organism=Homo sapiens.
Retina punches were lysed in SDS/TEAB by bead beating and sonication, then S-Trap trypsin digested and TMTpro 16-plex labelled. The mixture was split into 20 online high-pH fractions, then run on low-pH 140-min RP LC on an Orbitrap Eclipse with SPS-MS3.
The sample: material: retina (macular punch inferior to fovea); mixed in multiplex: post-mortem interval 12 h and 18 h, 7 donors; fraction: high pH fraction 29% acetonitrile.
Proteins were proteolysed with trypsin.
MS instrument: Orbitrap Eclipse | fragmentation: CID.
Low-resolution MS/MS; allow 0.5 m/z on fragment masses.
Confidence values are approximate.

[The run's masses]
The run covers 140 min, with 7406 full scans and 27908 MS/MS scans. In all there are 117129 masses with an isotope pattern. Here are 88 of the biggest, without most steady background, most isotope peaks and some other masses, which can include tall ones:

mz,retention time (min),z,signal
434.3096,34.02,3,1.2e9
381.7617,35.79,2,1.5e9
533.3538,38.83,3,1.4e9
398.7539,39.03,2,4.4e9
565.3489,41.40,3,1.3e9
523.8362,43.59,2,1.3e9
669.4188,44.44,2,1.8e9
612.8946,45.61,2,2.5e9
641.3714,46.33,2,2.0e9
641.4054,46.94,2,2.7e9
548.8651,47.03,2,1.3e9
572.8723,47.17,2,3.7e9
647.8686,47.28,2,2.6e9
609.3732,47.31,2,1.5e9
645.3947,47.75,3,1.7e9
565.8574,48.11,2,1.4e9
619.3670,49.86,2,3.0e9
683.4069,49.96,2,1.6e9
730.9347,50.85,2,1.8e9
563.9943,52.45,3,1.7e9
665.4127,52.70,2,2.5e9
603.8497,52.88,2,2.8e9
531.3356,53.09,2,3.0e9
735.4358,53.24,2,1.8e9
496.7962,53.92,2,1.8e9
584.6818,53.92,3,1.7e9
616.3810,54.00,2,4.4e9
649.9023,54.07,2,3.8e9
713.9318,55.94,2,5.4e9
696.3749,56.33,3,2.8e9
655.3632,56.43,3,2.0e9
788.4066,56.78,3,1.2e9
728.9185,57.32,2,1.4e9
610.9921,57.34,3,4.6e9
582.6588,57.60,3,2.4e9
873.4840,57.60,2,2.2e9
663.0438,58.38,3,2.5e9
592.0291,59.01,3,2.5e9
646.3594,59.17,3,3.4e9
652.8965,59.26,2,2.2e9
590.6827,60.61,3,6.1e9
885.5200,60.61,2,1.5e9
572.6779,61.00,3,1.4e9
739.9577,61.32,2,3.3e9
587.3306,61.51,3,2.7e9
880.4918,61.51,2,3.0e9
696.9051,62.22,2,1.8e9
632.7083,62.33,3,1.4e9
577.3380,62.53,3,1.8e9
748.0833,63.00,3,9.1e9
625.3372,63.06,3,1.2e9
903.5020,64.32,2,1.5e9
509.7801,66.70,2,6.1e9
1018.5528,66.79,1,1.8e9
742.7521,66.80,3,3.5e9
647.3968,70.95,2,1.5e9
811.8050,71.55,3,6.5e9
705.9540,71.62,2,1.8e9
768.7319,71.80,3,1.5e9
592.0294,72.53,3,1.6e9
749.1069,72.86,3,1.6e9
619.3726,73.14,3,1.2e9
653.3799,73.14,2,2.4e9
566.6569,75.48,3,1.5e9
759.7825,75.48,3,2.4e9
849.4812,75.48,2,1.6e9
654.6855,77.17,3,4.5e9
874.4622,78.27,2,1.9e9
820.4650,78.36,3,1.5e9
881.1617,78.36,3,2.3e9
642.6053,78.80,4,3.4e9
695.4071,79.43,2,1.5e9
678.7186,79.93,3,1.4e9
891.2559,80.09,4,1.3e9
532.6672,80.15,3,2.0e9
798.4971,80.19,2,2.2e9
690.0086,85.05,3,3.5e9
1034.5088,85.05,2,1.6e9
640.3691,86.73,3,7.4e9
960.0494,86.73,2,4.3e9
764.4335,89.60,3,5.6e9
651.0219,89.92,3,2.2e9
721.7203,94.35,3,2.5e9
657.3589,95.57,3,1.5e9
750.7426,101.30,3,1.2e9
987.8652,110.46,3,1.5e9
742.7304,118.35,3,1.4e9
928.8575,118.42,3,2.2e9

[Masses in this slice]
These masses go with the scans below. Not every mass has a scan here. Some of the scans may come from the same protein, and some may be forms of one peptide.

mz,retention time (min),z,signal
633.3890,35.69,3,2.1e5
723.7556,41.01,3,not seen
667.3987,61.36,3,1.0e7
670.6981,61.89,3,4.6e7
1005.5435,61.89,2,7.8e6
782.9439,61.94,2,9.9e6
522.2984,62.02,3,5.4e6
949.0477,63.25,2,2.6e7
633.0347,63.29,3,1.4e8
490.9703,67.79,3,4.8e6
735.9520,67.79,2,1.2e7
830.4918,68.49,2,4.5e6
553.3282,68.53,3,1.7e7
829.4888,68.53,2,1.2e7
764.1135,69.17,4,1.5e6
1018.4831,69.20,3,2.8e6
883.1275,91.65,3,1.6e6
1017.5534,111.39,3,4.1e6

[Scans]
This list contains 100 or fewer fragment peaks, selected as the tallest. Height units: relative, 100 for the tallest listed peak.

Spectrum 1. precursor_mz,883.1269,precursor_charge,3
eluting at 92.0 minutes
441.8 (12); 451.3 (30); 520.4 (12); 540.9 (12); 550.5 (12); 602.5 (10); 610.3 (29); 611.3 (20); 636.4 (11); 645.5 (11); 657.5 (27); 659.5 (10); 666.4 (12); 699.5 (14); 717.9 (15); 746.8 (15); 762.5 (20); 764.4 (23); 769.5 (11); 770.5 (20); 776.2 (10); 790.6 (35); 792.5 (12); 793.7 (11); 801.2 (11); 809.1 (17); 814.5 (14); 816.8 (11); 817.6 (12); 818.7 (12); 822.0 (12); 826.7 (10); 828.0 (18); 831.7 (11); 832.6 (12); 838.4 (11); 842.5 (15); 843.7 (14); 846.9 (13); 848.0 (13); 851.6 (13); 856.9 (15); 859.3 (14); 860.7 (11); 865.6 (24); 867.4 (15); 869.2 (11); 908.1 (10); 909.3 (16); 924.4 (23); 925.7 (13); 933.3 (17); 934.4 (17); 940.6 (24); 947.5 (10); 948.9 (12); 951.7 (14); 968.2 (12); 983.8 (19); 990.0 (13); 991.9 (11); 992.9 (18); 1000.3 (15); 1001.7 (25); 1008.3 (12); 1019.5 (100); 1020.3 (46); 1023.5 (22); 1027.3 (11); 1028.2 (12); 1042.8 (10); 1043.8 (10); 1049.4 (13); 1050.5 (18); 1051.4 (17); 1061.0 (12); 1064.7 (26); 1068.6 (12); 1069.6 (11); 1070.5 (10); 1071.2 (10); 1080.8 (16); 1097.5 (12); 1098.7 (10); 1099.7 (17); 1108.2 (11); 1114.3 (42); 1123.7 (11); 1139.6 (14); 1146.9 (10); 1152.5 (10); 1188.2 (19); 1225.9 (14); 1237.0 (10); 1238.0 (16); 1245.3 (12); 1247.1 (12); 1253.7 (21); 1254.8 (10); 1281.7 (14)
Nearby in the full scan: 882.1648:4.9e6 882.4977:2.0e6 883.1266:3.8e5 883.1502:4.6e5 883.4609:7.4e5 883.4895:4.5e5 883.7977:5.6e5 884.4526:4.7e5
Top candidate: [+304.2071]-EAMQC[+57.0215]VEELNAQGLLHVFVR
Certainty: very strong, 99%
Alternatives: -
From: Eukaryotic translation initiation factor 4 gamma 3 (EIF4G3, O43432)
Peaks accounted for:
520.4: y4
657.5: y5 +H
770.5: y6 +L
940.6: y8 +GL
1068.6: y9 +Q
1139.6: y10 +A
1253.7: y11 +N
636.4: b3 +[+304.2071]-EAM
764.4: b4 +Q
924.4: b5 +C[+57.0215]
1023.5: b6 +V
1152.5: b7 +E
790.6: b11++
1064.7: b16++
1114.3: b17++ +V
865.6: y7-H2O
1254.8: y11 iso1

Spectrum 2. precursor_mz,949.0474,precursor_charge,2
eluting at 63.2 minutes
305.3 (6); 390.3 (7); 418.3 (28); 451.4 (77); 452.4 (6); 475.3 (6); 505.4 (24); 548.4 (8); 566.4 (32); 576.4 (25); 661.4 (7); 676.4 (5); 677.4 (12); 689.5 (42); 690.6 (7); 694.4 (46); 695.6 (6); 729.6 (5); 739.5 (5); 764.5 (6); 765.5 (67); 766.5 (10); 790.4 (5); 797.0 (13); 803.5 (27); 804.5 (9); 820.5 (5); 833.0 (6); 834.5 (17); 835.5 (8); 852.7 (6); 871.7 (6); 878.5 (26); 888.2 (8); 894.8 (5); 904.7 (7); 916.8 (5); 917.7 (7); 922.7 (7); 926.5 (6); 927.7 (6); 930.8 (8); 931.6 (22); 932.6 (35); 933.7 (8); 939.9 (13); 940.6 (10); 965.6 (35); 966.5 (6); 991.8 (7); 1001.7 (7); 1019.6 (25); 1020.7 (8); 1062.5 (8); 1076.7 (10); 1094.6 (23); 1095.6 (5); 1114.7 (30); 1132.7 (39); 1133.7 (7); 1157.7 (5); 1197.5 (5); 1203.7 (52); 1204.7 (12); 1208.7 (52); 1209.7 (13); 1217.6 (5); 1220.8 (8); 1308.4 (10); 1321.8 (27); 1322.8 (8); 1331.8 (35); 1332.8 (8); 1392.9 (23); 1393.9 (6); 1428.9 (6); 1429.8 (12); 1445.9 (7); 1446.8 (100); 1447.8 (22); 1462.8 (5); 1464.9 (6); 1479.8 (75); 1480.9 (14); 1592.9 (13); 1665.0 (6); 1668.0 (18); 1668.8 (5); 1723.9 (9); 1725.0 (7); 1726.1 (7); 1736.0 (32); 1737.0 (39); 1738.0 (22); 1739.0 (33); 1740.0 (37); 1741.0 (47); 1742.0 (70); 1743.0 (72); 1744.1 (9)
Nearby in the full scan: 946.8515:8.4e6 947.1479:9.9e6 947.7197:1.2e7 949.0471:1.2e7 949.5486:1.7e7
Top candidate: [+304.2071]-LSALNESLAQDK[+304.2071]
Certainty: very strong, 99%
Alternatives: -
From: Rootletin (CROCC, Q5TZA2) (or a close relative)
Peaks accounted for:
451.4: y1 +K[+304.2071]
566.4: y2 +D
694.4: y3 +Q
765.5: y4 +A
878.5: y5 +L
965.6: y6 +S
1094.6: y7 +E
1208.7: y8 +N
1321.8: y9 +L
1392.9: y10 +A
1479.8: y11 +S
418.3: b1 +[+304.2071]-L
505.4: b2 +S
576.4: b3 +A
689.5: b4 +L
803.5: b5 +N
932.6: b6 +E
1019.6: b7 +S
1132.7: b8 +L
1203.7: b9 +A
1331.8: b10 +Q
1446.8: b11 +D
676.4: y3-H2O
677.4: y3-NH3
1076.7: y7-H2O
1462.8: y11-NH3
1001.7: b7-H2O
1114.7: b8-H2O
1428.9: b11-H2O
1429.8: b11-NH3
390.3: a1
548.4: a3 or y2-H2O
939.9: prec-H2O++
452.4: y1 iso1
690.6: b4 iso1
695.6: y3 iso1
766.5: y4 iso1
804.5: b5 iso1
933.7: b6 iso1
966.5: y6 iso1
1020.7: b7 iso1
1095.6: y7 iso1
1133.7: b8 iso1
1204.7: b9 iso1
1209.7: y8 iso1
1322.8: y9 iso1
1332.8: b10 iso1
1393.9: y10 iso1
1447.8: b11 iso1
1480.9: y11 iso1

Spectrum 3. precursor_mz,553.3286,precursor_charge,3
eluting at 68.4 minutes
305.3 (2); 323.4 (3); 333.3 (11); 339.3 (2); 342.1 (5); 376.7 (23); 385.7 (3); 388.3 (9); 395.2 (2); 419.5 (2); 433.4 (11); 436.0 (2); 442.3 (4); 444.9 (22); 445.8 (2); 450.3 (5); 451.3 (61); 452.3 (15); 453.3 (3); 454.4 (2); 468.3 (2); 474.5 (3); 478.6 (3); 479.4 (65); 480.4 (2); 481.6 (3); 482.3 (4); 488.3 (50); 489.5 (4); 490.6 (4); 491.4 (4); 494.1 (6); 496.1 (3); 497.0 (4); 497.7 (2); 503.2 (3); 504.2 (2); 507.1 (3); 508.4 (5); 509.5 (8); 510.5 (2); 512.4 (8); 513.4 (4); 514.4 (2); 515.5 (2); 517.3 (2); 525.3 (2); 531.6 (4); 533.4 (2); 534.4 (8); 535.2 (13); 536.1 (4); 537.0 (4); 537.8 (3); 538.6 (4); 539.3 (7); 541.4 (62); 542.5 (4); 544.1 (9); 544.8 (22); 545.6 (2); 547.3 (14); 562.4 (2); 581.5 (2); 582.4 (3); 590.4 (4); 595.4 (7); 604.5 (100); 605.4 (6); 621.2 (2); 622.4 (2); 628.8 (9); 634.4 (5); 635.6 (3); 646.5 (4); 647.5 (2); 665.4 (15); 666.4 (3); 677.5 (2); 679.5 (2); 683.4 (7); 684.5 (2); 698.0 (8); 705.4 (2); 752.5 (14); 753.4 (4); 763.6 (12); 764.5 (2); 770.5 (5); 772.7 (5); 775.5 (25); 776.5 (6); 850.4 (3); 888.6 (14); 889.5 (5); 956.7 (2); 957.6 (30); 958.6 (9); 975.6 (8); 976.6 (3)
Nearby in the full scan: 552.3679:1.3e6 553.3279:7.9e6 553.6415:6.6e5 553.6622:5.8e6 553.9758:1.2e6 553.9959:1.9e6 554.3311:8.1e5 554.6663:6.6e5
Top candidate: [+304.2071]-VELELSMTK[+304.2071]
Certainty: very strong, 99%
Alternatives: -
From: Rootletin (CROCC, Q5TZA2)
Peaks accounted for:
451.3: y1 +K[+304.2071]
683.4: y3 +MT
770.5: y4 +S
533.4: b2 +[+304.2071]-VE
646.5: b3 +L
775.5: b4 +E
388.3: b4++
888.6: b5 +L
444.9: b5++
975.6: b6 +S
488.3: b6++
604.5: b8++ +MT
665.4: y3-H2O
752.5: y4-H2O
376.7: y4-H2O++
957.6: b6-H2O
479.4: b6-H2O++
544.8: b7-H2O++
433.4: y1-H2O or y5-H2O++
452.3: y1 iso1
647.5: b3 iso1
684.5: y3 iso1
753.4: y4-H2O iso1
776.5: b4 iso1
889.5: b5 iso1
958.6: b6-H2O iso1
976.6: b6 iso1

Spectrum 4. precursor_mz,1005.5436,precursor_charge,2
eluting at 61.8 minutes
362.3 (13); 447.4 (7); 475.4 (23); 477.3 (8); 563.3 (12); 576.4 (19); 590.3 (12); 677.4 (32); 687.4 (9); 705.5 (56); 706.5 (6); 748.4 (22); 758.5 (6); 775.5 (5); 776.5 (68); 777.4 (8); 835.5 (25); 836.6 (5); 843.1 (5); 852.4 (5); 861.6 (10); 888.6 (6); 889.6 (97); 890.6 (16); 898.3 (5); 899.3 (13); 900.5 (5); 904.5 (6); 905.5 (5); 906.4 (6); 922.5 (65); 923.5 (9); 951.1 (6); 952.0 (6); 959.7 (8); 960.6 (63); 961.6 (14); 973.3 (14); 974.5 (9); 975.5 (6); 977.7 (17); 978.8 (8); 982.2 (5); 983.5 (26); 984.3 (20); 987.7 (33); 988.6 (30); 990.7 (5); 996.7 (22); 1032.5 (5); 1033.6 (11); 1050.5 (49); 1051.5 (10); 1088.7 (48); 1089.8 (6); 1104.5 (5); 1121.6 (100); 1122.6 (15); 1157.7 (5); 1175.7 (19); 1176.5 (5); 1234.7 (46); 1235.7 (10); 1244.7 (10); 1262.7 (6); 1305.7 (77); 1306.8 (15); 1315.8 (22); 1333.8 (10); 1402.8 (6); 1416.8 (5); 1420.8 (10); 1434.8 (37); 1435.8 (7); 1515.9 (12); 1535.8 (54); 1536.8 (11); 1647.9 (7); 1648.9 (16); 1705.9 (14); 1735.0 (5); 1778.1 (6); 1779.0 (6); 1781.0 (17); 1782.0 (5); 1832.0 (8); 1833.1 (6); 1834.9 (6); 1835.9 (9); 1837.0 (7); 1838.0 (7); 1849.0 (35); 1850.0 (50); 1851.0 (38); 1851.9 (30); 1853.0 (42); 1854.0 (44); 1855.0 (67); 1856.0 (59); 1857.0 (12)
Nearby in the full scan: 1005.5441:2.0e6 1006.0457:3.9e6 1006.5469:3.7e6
Top candidate: [+304.2071]-GLTEALAQSSASLNSTR
Certainty: very strong, 99%
Alternatives: -
From: Rootletin (CROCC, Q5TZA2)
Peaks accounted for:
477.3: y4
590.3: y5 +L
677.4: y6 +S
748.4: y7 +A
835.5: y8 +S
922.5: y9 +S
1050.5: y10 +Q
1121.6: y11 +A
1234.7: y12 +L
1305.7: y13 +A
1434.8: y14 +E
1535.8: y15 +T
1648.9: y16 +L
362.3: b1 +[+304.2071]-G
475.4: b2 +L
576.4: b3 +T
705.5: b4 +E
776.5: b5 +A
889.6: b6 +L
960.6: b7 +A
1088.7: b8 +Q
1175.7: b9 +S
1262.7: b10 +S
1333.8: b11 +A
1420.8: b12 +S
1647.9: b14 +LN
1735.0: b15 +S
1835.9: b16 +T
904.5: y9-H2O
1032.5: y10-H2O
1033.6: y10-NH3
1104.5: y11-NH3
1416.8: y14-H2O
687.4: b4-H2O
758.5: b5-H2O
1157.7: b9-H2O
1244.7: b10-H2O
1315.8: b11-H2O
1402.8: b12-H2O
1515.9: b13-H2O
447.4: a2
861.6: a6
996.7: prec-H2O++
706.5: b4 iso1
777.4: b5 iso1
836.6: y8 iso1
890.6: b6 iso1
923.5: y9 iso1
961.6: b7 iso1
1051.5: y10 iso1
1089.8: b8 iso1
1122.6: y11 iso1
1176.5: b9 iso1
1235.7: y12 iso1
1306.8: y13 iso1
1435.8: y14 iso1
1536.8: y15 iso1
1837.0: b16 iso1

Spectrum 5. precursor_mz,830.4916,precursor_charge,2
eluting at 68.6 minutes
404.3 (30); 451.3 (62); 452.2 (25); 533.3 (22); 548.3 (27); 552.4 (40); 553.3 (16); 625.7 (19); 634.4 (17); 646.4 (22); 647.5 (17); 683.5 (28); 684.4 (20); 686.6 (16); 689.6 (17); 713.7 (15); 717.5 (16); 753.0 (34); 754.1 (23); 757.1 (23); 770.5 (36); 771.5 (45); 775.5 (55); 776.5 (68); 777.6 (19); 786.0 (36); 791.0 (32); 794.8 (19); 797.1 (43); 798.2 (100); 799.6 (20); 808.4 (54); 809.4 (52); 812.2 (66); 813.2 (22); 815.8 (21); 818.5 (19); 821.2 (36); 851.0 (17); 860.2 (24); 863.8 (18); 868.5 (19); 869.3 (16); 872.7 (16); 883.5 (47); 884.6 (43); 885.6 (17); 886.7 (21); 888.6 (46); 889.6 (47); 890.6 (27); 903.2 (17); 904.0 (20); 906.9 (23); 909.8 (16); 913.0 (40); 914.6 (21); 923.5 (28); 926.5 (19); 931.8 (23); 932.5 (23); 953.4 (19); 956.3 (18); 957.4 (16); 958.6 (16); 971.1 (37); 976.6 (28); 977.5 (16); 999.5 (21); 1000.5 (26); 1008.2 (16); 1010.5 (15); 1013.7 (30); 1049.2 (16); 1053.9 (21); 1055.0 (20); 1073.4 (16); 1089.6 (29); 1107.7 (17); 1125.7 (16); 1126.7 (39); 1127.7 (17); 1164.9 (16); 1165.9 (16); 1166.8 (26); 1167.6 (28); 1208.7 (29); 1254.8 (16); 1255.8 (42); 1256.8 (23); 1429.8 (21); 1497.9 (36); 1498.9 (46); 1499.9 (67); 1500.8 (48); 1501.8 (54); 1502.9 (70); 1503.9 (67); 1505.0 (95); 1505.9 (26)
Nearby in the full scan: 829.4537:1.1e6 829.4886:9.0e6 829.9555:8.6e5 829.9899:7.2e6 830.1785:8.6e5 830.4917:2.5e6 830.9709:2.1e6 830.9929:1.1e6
Top candidate: [+304.2071]-VELELSMTK[+304.2071] via the M+2 peak
Certainty: strong, 90%
Alternatives: -
From: Rootletin (CROCC, Q5TZA2)
Peaks accounted for:
451.3: y1 +K[+304.2071]
552.4: y2 +T
683.5: y3 +M
770.5: y4 +S
883.5: y5 +L
1125.7: y7 +LE
1254.8: y8 +E
404.3: b1 +[+304.2071]-V
533.3: b2 +E
646.4: b3 +L
775.5: b4 +E
888.6: b5 +L
452.2: y1 iso1
553.3: y2 iso1

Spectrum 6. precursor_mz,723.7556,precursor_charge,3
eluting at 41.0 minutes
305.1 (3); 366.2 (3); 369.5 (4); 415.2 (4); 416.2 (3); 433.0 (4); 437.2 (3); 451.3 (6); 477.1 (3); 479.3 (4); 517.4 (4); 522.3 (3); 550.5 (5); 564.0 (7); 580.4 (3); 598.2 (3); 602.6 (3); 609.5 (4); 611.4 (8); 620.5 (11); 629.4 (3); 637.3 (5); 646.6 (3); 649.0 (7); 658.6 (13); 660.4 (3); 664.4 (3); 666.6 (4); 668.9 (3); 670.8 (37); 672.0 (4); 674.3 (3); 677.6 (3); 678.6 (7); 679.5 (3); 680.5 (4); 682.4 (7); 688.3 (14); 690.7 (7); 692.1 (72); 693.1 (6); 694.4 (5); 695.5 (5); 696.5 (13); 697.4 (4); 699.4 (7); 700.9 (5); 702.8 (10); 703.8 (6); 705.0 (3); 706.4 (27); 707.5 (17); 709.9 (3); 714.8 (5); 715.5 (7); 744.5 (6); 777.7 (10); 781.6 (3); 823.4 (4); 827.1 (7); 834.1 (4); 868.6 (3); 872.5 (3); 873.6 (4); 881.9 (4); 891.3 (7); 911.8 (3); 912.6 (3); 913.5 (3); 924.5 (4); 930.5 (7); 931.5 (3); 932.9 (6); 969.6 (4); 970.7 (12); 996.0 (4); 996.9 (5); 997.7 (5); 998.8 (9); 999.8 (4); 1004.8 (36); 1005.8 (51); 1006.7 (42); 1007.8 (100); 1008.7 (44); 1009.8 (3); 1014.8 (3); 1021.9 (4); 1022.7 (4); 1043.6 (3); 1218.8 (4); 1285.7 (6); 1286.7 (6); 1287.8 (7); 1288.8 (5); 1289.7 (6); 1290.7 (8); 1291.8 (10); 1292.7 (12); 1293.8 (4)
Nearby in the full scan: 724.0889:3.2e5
Top candidate: [+304.2071]-K[+304.2071]QSSSLGEQVQTLR
Certainty: strong, 90%
Alternatives: -
From: Rootletin (CROCC, Q5TZA2)
Peaks accounted for:
517.4: y4
744.5: y6 +QV
873.6: y7 +E
930.5: y8 +G
1043.6: y9 +L
620.5: b6++
777.7: b9++ +GEQ
611.4: b6-H2O++
931.5: y8 iso1

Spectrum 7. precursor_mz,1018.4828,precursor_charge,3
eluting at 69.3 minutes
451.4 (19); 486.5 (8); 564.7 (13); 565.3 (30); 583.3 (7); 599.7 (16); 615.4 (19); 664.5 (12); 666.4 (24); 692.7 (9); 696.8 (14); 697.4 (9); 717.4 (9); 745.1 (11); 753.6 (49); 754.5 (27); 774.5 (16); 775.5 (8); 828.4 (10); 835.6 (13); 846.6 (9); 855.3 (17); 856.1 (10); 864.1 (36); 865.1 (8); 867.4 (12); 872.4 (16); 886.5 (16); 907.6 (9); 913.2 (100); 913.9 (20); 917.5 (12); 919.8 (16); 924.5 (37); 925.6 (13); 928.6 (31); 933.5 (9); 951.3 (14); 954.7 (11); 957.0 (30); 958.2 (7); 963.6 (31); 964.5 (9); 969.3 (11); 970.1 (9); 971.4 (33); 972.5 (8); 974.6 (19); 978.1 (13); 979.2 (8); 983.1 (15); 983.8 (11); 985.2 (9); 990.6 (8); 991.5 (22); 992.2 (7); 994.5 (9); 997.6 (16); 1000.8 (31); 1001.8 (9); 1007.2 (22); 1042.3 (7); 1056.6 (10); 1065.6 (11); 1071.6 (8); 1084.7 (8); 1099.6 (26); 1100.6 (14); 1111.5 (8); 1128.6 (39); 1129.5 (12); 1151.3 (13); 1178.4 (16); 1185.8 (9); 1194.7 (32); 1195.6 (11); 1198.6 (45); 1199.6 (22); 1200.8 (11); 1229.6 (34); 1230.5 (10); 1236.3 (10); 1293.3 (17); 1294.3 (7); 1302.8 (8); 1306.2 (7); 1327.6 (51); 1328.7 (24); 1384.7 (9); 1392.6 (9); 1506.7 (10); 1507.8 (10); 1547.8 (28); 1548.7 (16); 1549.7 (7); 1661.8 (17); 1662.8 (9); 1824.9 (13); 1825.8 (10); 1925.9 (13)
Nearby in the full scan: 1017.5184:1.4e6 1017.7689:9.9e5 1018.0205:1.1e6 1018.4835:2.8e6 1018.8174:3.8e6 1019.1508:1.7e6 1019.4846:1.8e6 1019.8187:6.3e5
Top candidate: [+304.2071]-FMC[+57.0215]EVQVEGYNYTGM[+15.9949]GNSTNK[+304.2071]
Certainty: very strong, 99%
Alternatives: -
From: ATP-dependent RNA helicase A (DHX9, Q08211)
Peaks accounted for:
451.4: y1 +K[+304.2071]
565.3: y2 +N
666.4: y3 +T
753.6: y4 +S
867.4: y5 +N
924.5: y6 +G
1071.6: y7 +M[+15.9949]
1128.6: y8 +G
1229.6: y9 +T
615.4: y9++
1392.6: y10 +Y
696.8: y10++
1506.7: y11 +N
835.6: y12++ +Y
864.1: y13++ +G
928.6: y14++ +E
978.1: y15++ +V
1042.3: y16++ +Q
583.3: b2 +[+304.2071]-FM
872.4: b4 +C[+57.0215]E
971.4: b5 +V
1099.6: b6 +Q
1198.6: b7 +V
1327.6: b8 +E
1384.7: b9 +G
1547.8: b10 +Y
774.5: b10++
1661.8: b11 +N
1824.9: b12 +Y
913.2: b12++
1925.9: b13 +T
963.6: b13++
992.2: b14++ +G
1065.6: b15++ +M[+15.9949]
1151.3: b17++ +GN
1194.7: b18++ +S
1111.5: y8-NH3
954.7: b13-H2O++
983.1: b14-H2O++
1056.6: b15-H2O++
1236.3: y19++ or b19-H2O++
1293.3: b20-H2O++ or y20-NH3++
754.5: y4 iso1
925.6: y6 iso1
972.5: b5 iso1
1100.6: b6 iso1
1129.5: y8 iso1
1199.6: b7 iso1
1230.5: y9 iso1
1328.7: b8 iso1
1507.8: y11 iso1
1548.7: b10 iso1
1662.8: b11 iso1
1825.8: b12 iso1

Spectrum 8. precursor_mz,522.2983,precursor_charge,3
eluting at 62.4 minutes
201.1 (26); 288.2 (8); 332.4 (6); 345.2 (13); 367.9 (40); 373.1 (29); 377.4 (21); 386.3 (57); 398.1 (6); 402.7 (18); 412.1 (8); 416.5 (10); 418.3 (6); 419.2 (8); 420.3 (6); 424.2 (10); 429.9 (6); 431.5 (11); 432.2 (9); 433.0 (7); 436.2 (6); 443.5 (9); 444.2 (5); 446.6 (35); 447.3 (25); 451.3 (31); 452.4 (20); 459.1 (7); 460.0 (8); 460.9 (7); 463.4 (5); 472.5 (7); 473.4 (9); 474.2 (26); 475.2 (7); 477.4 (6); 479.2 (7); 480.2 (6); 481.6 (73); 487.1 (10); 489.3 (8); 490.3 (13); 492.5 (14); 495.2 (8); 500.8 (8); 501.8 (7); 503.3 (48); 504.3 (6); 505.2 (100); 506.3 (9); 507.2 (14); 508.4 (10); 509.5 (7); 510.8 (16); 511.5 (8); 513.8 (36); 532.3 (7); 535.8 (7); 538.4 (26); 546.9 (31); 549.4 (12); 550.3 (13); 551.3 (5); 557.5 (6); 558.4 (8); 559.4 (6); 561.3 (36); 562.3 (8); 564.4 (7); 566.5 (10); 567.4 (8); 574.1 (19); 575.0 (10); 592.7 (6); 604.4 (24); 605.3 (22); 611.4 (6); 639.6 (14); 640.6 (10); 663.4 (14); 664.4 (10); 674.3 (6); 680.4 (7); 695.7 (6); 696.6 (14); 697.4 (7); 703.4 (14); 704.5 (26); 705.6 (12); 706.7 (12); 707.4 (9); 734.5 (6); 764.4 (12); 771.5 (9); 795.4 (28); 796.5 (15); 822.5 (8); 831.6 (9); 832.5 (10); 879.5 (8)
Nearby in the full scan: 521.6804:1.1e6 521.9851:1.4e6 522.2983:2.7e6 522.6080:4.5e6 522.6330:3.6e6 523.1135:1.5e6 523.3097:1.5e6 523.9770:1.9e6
Top candidate: [+304.2071]-SASLAQVNAMLR
Certainty: strong, 90%
Alternatives: -
From: Rootletin (CROCC, Q5TZA2)
Peaks accounted for:
288.2: y2 +LR
419.2: y3 +M
490.3: y4 +A
604.4: y5 +N
703.4: y6 +V
831.6: y7 +Q
416.5: y7++
463.4: b2 +[+304.2071]-SA
550.3: b3 +S
663.4: b4 +L
734.5: b5 +A
367.9: b5++
481.6: b7++ +QV
538.4: b8++ +N
574.1: b9++ +A
639.6: b10++ +M
532.3: b3-H2O
551.3: b3 iso1

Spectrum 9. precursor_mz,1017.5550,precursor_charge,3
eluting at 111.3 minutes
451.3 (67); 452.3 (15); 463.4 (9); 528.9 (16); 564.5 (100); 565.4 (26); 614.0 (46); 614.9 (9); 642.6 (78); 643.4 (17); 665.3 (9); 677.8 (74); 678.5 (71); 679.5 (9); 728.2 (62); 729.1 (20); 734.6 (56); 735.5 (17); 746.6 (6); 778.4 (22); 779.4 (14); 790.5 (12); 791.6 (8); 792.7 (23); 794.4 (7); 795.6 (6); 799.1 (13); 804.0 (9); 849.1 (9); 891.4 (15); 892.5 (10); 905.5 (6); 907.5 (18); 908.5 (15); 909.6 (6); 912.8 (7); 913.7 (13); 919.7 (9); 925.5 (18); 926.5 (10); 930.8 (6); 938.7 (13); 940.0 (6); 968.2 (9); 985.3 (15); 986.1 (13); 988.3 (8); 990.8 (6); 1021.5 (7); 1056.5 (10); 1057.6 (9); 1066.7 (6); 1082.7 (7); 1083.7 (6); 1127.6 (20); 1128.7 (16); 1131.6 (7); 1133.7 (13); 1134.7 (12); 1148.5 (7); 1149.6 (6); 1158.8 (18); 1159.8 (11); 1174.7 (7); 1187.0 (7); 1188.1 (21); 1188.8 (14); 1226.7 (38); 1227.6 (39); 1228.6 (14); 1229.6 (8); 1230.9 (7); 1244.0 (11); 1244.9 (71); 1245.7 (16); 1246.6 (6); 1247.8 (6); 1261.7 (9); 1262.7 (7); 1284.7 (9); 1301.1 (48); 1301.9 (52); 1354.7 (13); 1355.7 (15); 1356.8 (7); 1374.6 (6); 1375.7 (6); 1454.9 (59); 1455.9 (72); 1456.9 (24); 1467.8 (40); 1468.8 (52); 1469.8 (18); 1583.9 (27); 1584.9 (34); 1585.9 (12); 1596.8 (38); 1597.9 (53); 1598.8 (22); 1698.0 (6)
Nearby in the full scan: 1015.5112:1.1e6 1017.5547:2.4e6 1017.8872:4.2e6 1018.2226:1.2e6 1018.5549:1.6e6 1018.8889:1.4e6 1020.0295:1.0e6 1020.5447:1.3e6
Top candidate: [+304.2071]-TADGEFMAVGAIEPQFYELLIK[+304.2071]
Certainty: very strong, 99%
Alternatives: -
From: Alpha-methylacyl-CoA racemase (AMACR, Q9UHK6)
Peaks accounted for:
451.3: y1 +K[+304.2071]
564.5: y2 +I
790.5: y4 +LL
919.7: y5 +E
1082.7: y6 +Y
1454.9: y9 +PQF
728.2: y9++
1583.9: y10 +E
792.7: y10++
849.1: y11++ +I
778.4: b5
925.5: b6 +F
1056.5: b7 +M
1127.6: b8 +A
1226.7: b9 +V
614.0: b9++
1354.7: b11 +GA
677.8: b11++
1467.8: b12 +I
734.6: b12++
1596.8: b13 +E
799.1: b13++
985.3: b16++ +PQF
1066.7: b17++ +Y
1188.1: b19++ +EL
1244.0: b20++ +L
1301.1: b21++ +I
907.5: b6-H2O
452.3: y1 iso1
565.4: y2 iso1
779.4: b5 iso1
791.6: y4 iso1
926.5: b6 iso1
1128.7: b8 iso1

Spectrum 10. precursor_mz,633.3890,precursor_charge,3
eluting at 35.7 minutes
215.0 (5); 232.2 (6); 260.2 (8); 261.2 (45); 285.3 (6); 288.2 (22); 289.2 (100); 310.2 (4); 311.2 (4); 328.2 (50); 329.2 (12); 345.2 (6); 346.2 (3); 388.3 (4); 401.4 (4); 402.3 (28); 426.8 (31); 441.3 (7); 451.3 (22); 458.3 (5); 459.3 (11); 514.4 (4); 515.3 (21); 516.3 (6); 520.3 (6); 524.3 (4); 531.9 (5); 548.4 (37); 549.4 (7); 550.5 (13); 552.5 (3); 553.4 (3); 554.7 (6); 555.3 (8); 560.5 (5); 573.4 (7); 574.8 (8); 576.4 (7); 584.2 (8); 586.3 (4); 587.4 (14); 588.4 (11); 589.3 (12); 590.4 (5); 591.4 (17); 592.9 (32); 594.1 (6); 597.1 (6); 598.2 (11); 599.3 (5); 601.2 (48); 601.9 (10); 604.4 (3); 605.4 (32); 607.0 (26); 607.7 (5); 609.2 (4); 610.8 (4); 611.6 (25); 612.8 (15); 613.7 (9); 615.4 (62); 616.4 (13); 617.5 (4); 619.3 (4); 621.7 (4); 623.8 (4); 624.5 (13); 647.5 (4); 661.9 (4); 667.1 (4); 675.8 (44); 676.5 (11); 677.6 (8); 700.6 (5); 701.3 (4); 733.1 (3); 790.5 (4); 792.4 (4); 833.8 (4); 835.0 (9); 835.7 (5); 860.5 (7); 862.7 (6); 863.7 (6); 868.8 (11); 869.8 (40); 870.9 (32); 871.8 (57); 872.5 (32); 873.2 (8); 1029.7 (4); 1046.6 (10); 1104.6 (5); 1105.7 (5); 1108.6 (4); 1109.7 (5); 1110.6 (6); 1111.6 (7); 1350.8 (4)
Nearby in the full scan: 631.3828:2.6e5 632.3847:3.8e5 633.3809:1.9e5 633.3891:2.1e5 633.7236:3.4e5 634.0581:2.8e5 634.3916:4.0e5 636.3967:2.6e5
Top candidate: [+304.2071]-K[+304.2071]DQQLEPK[+304.2071]
Certainty: strong, 95%
Alternatives: -
From: Stromal membrane-associated protein 1 (SMAP1, Q8IYB5)
Peaks accounted for:
451.3: y1 +K[+304.2071]
548.4: y2 +P
790.5: y4 +LE
1046.6: y6 +QQ
426.8: b2++ +[+304.2071]-K[+304.2071]D
1108.6: b4 +QQ
611.6: b5++ +L
1350.8: b6 +E
675.8: b6++
549.4: y2 iso1

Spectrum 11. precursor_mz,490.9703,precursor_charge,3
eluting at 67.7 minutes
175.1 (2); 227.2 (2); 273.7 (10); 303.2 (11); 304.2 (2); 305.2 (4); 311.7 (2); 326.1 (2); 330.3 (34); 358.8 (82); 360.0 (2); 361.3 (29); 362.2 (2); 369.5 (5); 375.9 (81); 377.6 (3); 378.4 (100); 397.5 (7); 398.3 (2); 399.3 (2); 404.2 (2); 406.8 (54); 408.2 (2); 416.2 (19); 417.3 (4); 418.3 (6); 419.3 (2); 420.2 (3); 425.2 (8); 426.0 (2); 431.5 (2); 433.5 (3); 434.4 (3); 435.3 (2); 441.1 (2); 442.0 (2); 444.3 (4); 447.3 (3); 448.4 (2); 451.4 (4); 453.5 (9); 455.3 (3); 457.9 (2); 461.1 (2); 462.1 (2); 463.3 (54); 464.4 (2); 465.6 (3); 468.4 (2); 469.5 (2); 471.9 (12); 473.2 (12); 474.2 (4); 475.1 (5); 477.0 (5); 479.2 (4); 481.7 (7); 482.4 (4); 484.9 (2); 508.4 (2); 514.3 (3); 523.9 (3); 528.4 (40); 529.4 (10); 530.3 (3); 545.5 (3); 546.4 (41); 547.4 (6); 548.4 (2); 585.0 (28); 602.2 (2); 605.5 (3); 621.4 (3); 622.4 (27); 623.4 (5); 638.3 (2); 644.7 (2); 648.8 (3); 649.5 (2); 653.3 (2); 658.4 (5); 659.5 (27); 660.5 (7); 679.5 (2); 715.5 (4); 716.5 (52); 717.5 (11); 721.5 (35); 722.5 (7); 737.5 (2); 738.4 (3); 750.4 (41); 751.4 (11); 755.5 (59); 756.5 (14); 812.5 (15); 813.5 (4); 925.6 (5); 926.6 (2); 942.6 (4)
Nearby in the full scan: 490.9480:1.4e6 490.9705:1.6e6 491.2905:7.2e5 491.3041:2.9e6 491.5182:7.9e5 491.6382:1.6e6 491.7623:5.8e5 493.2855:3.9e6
Top candidate: [+304.2071]-LQLGPEILQR
Certainty: very strong, 99%
Alternatives: -
From: Alpha-methylacyl-CoA racemase (AMACR, Q9UHK6)
Peaks accounted for:
175.1: y1 +R
303.2: y2 +Q
416.2: y3 +L
658.4: y5 +EI
755.5: y6 +P
378.4: y6++
812.5: y7 +G
406.8: y7++
925.6: y8 +L
463.3: y8++
418.3: b1 +[+304.2071]-L
546.4: b2 +Q
659.5: b3 +L
716.5: b4 +G
358.8: b4++
942.6: b6 +PE
471.9: b6++
585.0: b8++ +IL
528.4: b7++ or b2-H2O
417.3: y3 iso1
419.3: b1 iso1
547.4: b2 iso1
660.5: b3 iso1
717.5: b4 iso1
756.5: y6 iso1
926.6: y8 iso1

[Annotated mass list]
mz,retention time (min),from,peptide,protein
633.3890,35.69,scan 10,[+304.2071]-K[+304.2071]DQQLEPK[+304.2071],SMAP1
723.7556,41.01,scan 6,[+304.2071]-K[+304.2071]QSSSLGEQVQTLR,CROCC
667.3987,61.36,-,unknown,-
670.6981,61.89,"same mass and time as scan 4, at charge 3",[+304.2071]-GLTEALAQSSASLNSTR,CROCC
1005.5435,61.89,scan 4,[+304.2071]-GLTEALAQSSASLNSTR,CROCC
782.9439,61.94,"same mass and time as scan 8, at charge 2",[+304.2071]-SASLAQVNAMLR,CROCC
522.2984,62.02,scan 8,[+304.2071]-SASLAQVNAMLR,CROCC
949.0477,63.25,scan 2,[+304.2071]-LSALNESLAQDK[+304.2071],CROCC (or a close relative)
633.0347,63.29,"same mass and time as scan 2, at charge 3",[+304.2071]-LSALNESLAQDK[+304.2071],CROCC (or a close relative)
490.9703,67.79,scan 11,[+304.2071]-LQLGPEILQR,AMACR
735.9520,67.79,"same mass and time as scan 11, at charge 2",[+304.2071]-LQLGPEILQR,AMACR
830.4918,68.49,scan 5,[+304.2071]-VELELSMTK[+304.2071] via the M+2 peak,CROCC
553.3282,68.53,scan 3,[+304.2071]-VELELSMTK[+304.2071],CROCC
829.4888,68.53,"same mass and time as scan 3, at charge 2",[+304.2071]-VELELSMTK[+304.2071],CROCC
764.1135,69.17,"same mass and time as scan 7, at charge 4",[+304.2071]-FMC[+57.0215]EVQVEGYNYTGM[+15.9949]GNSTNK[+304.2071],DHX9
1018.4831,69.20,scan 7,[+304.2071]-FMC[+57.0215]EVQVEGYNYTGM[+15.9949]GNSTNK[+304.2071],DHX9
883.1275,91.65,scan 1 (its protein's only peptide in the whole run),[+304.2071]-EAMQC[+57.0215]VEELNAQGLLHVFVR,EIF4G3 (rests on one peptide)
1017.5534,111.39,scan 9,[+304.2071]-TADGEFMAVGAIEPQFYELLIK[+304.2071],AMACR

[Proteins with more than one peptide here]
- Scans 2, 3, 4, 5, 6 and 8: 5 peptides of Rootletin (CROCC, Q5TZA2). These scans cover residues 229-240, 718-726, 741-752, 1730-1746 and 1782-1795 of its 2017 residues. 1 of the peptides could also come from a close relative.
- Scans 9 and 11: 2 peptides of Alpha-methylacyl-CoA racemase (AMACR, Q9UHK6). These scans cover residues 88-97 and 225-246 of its 382 residues.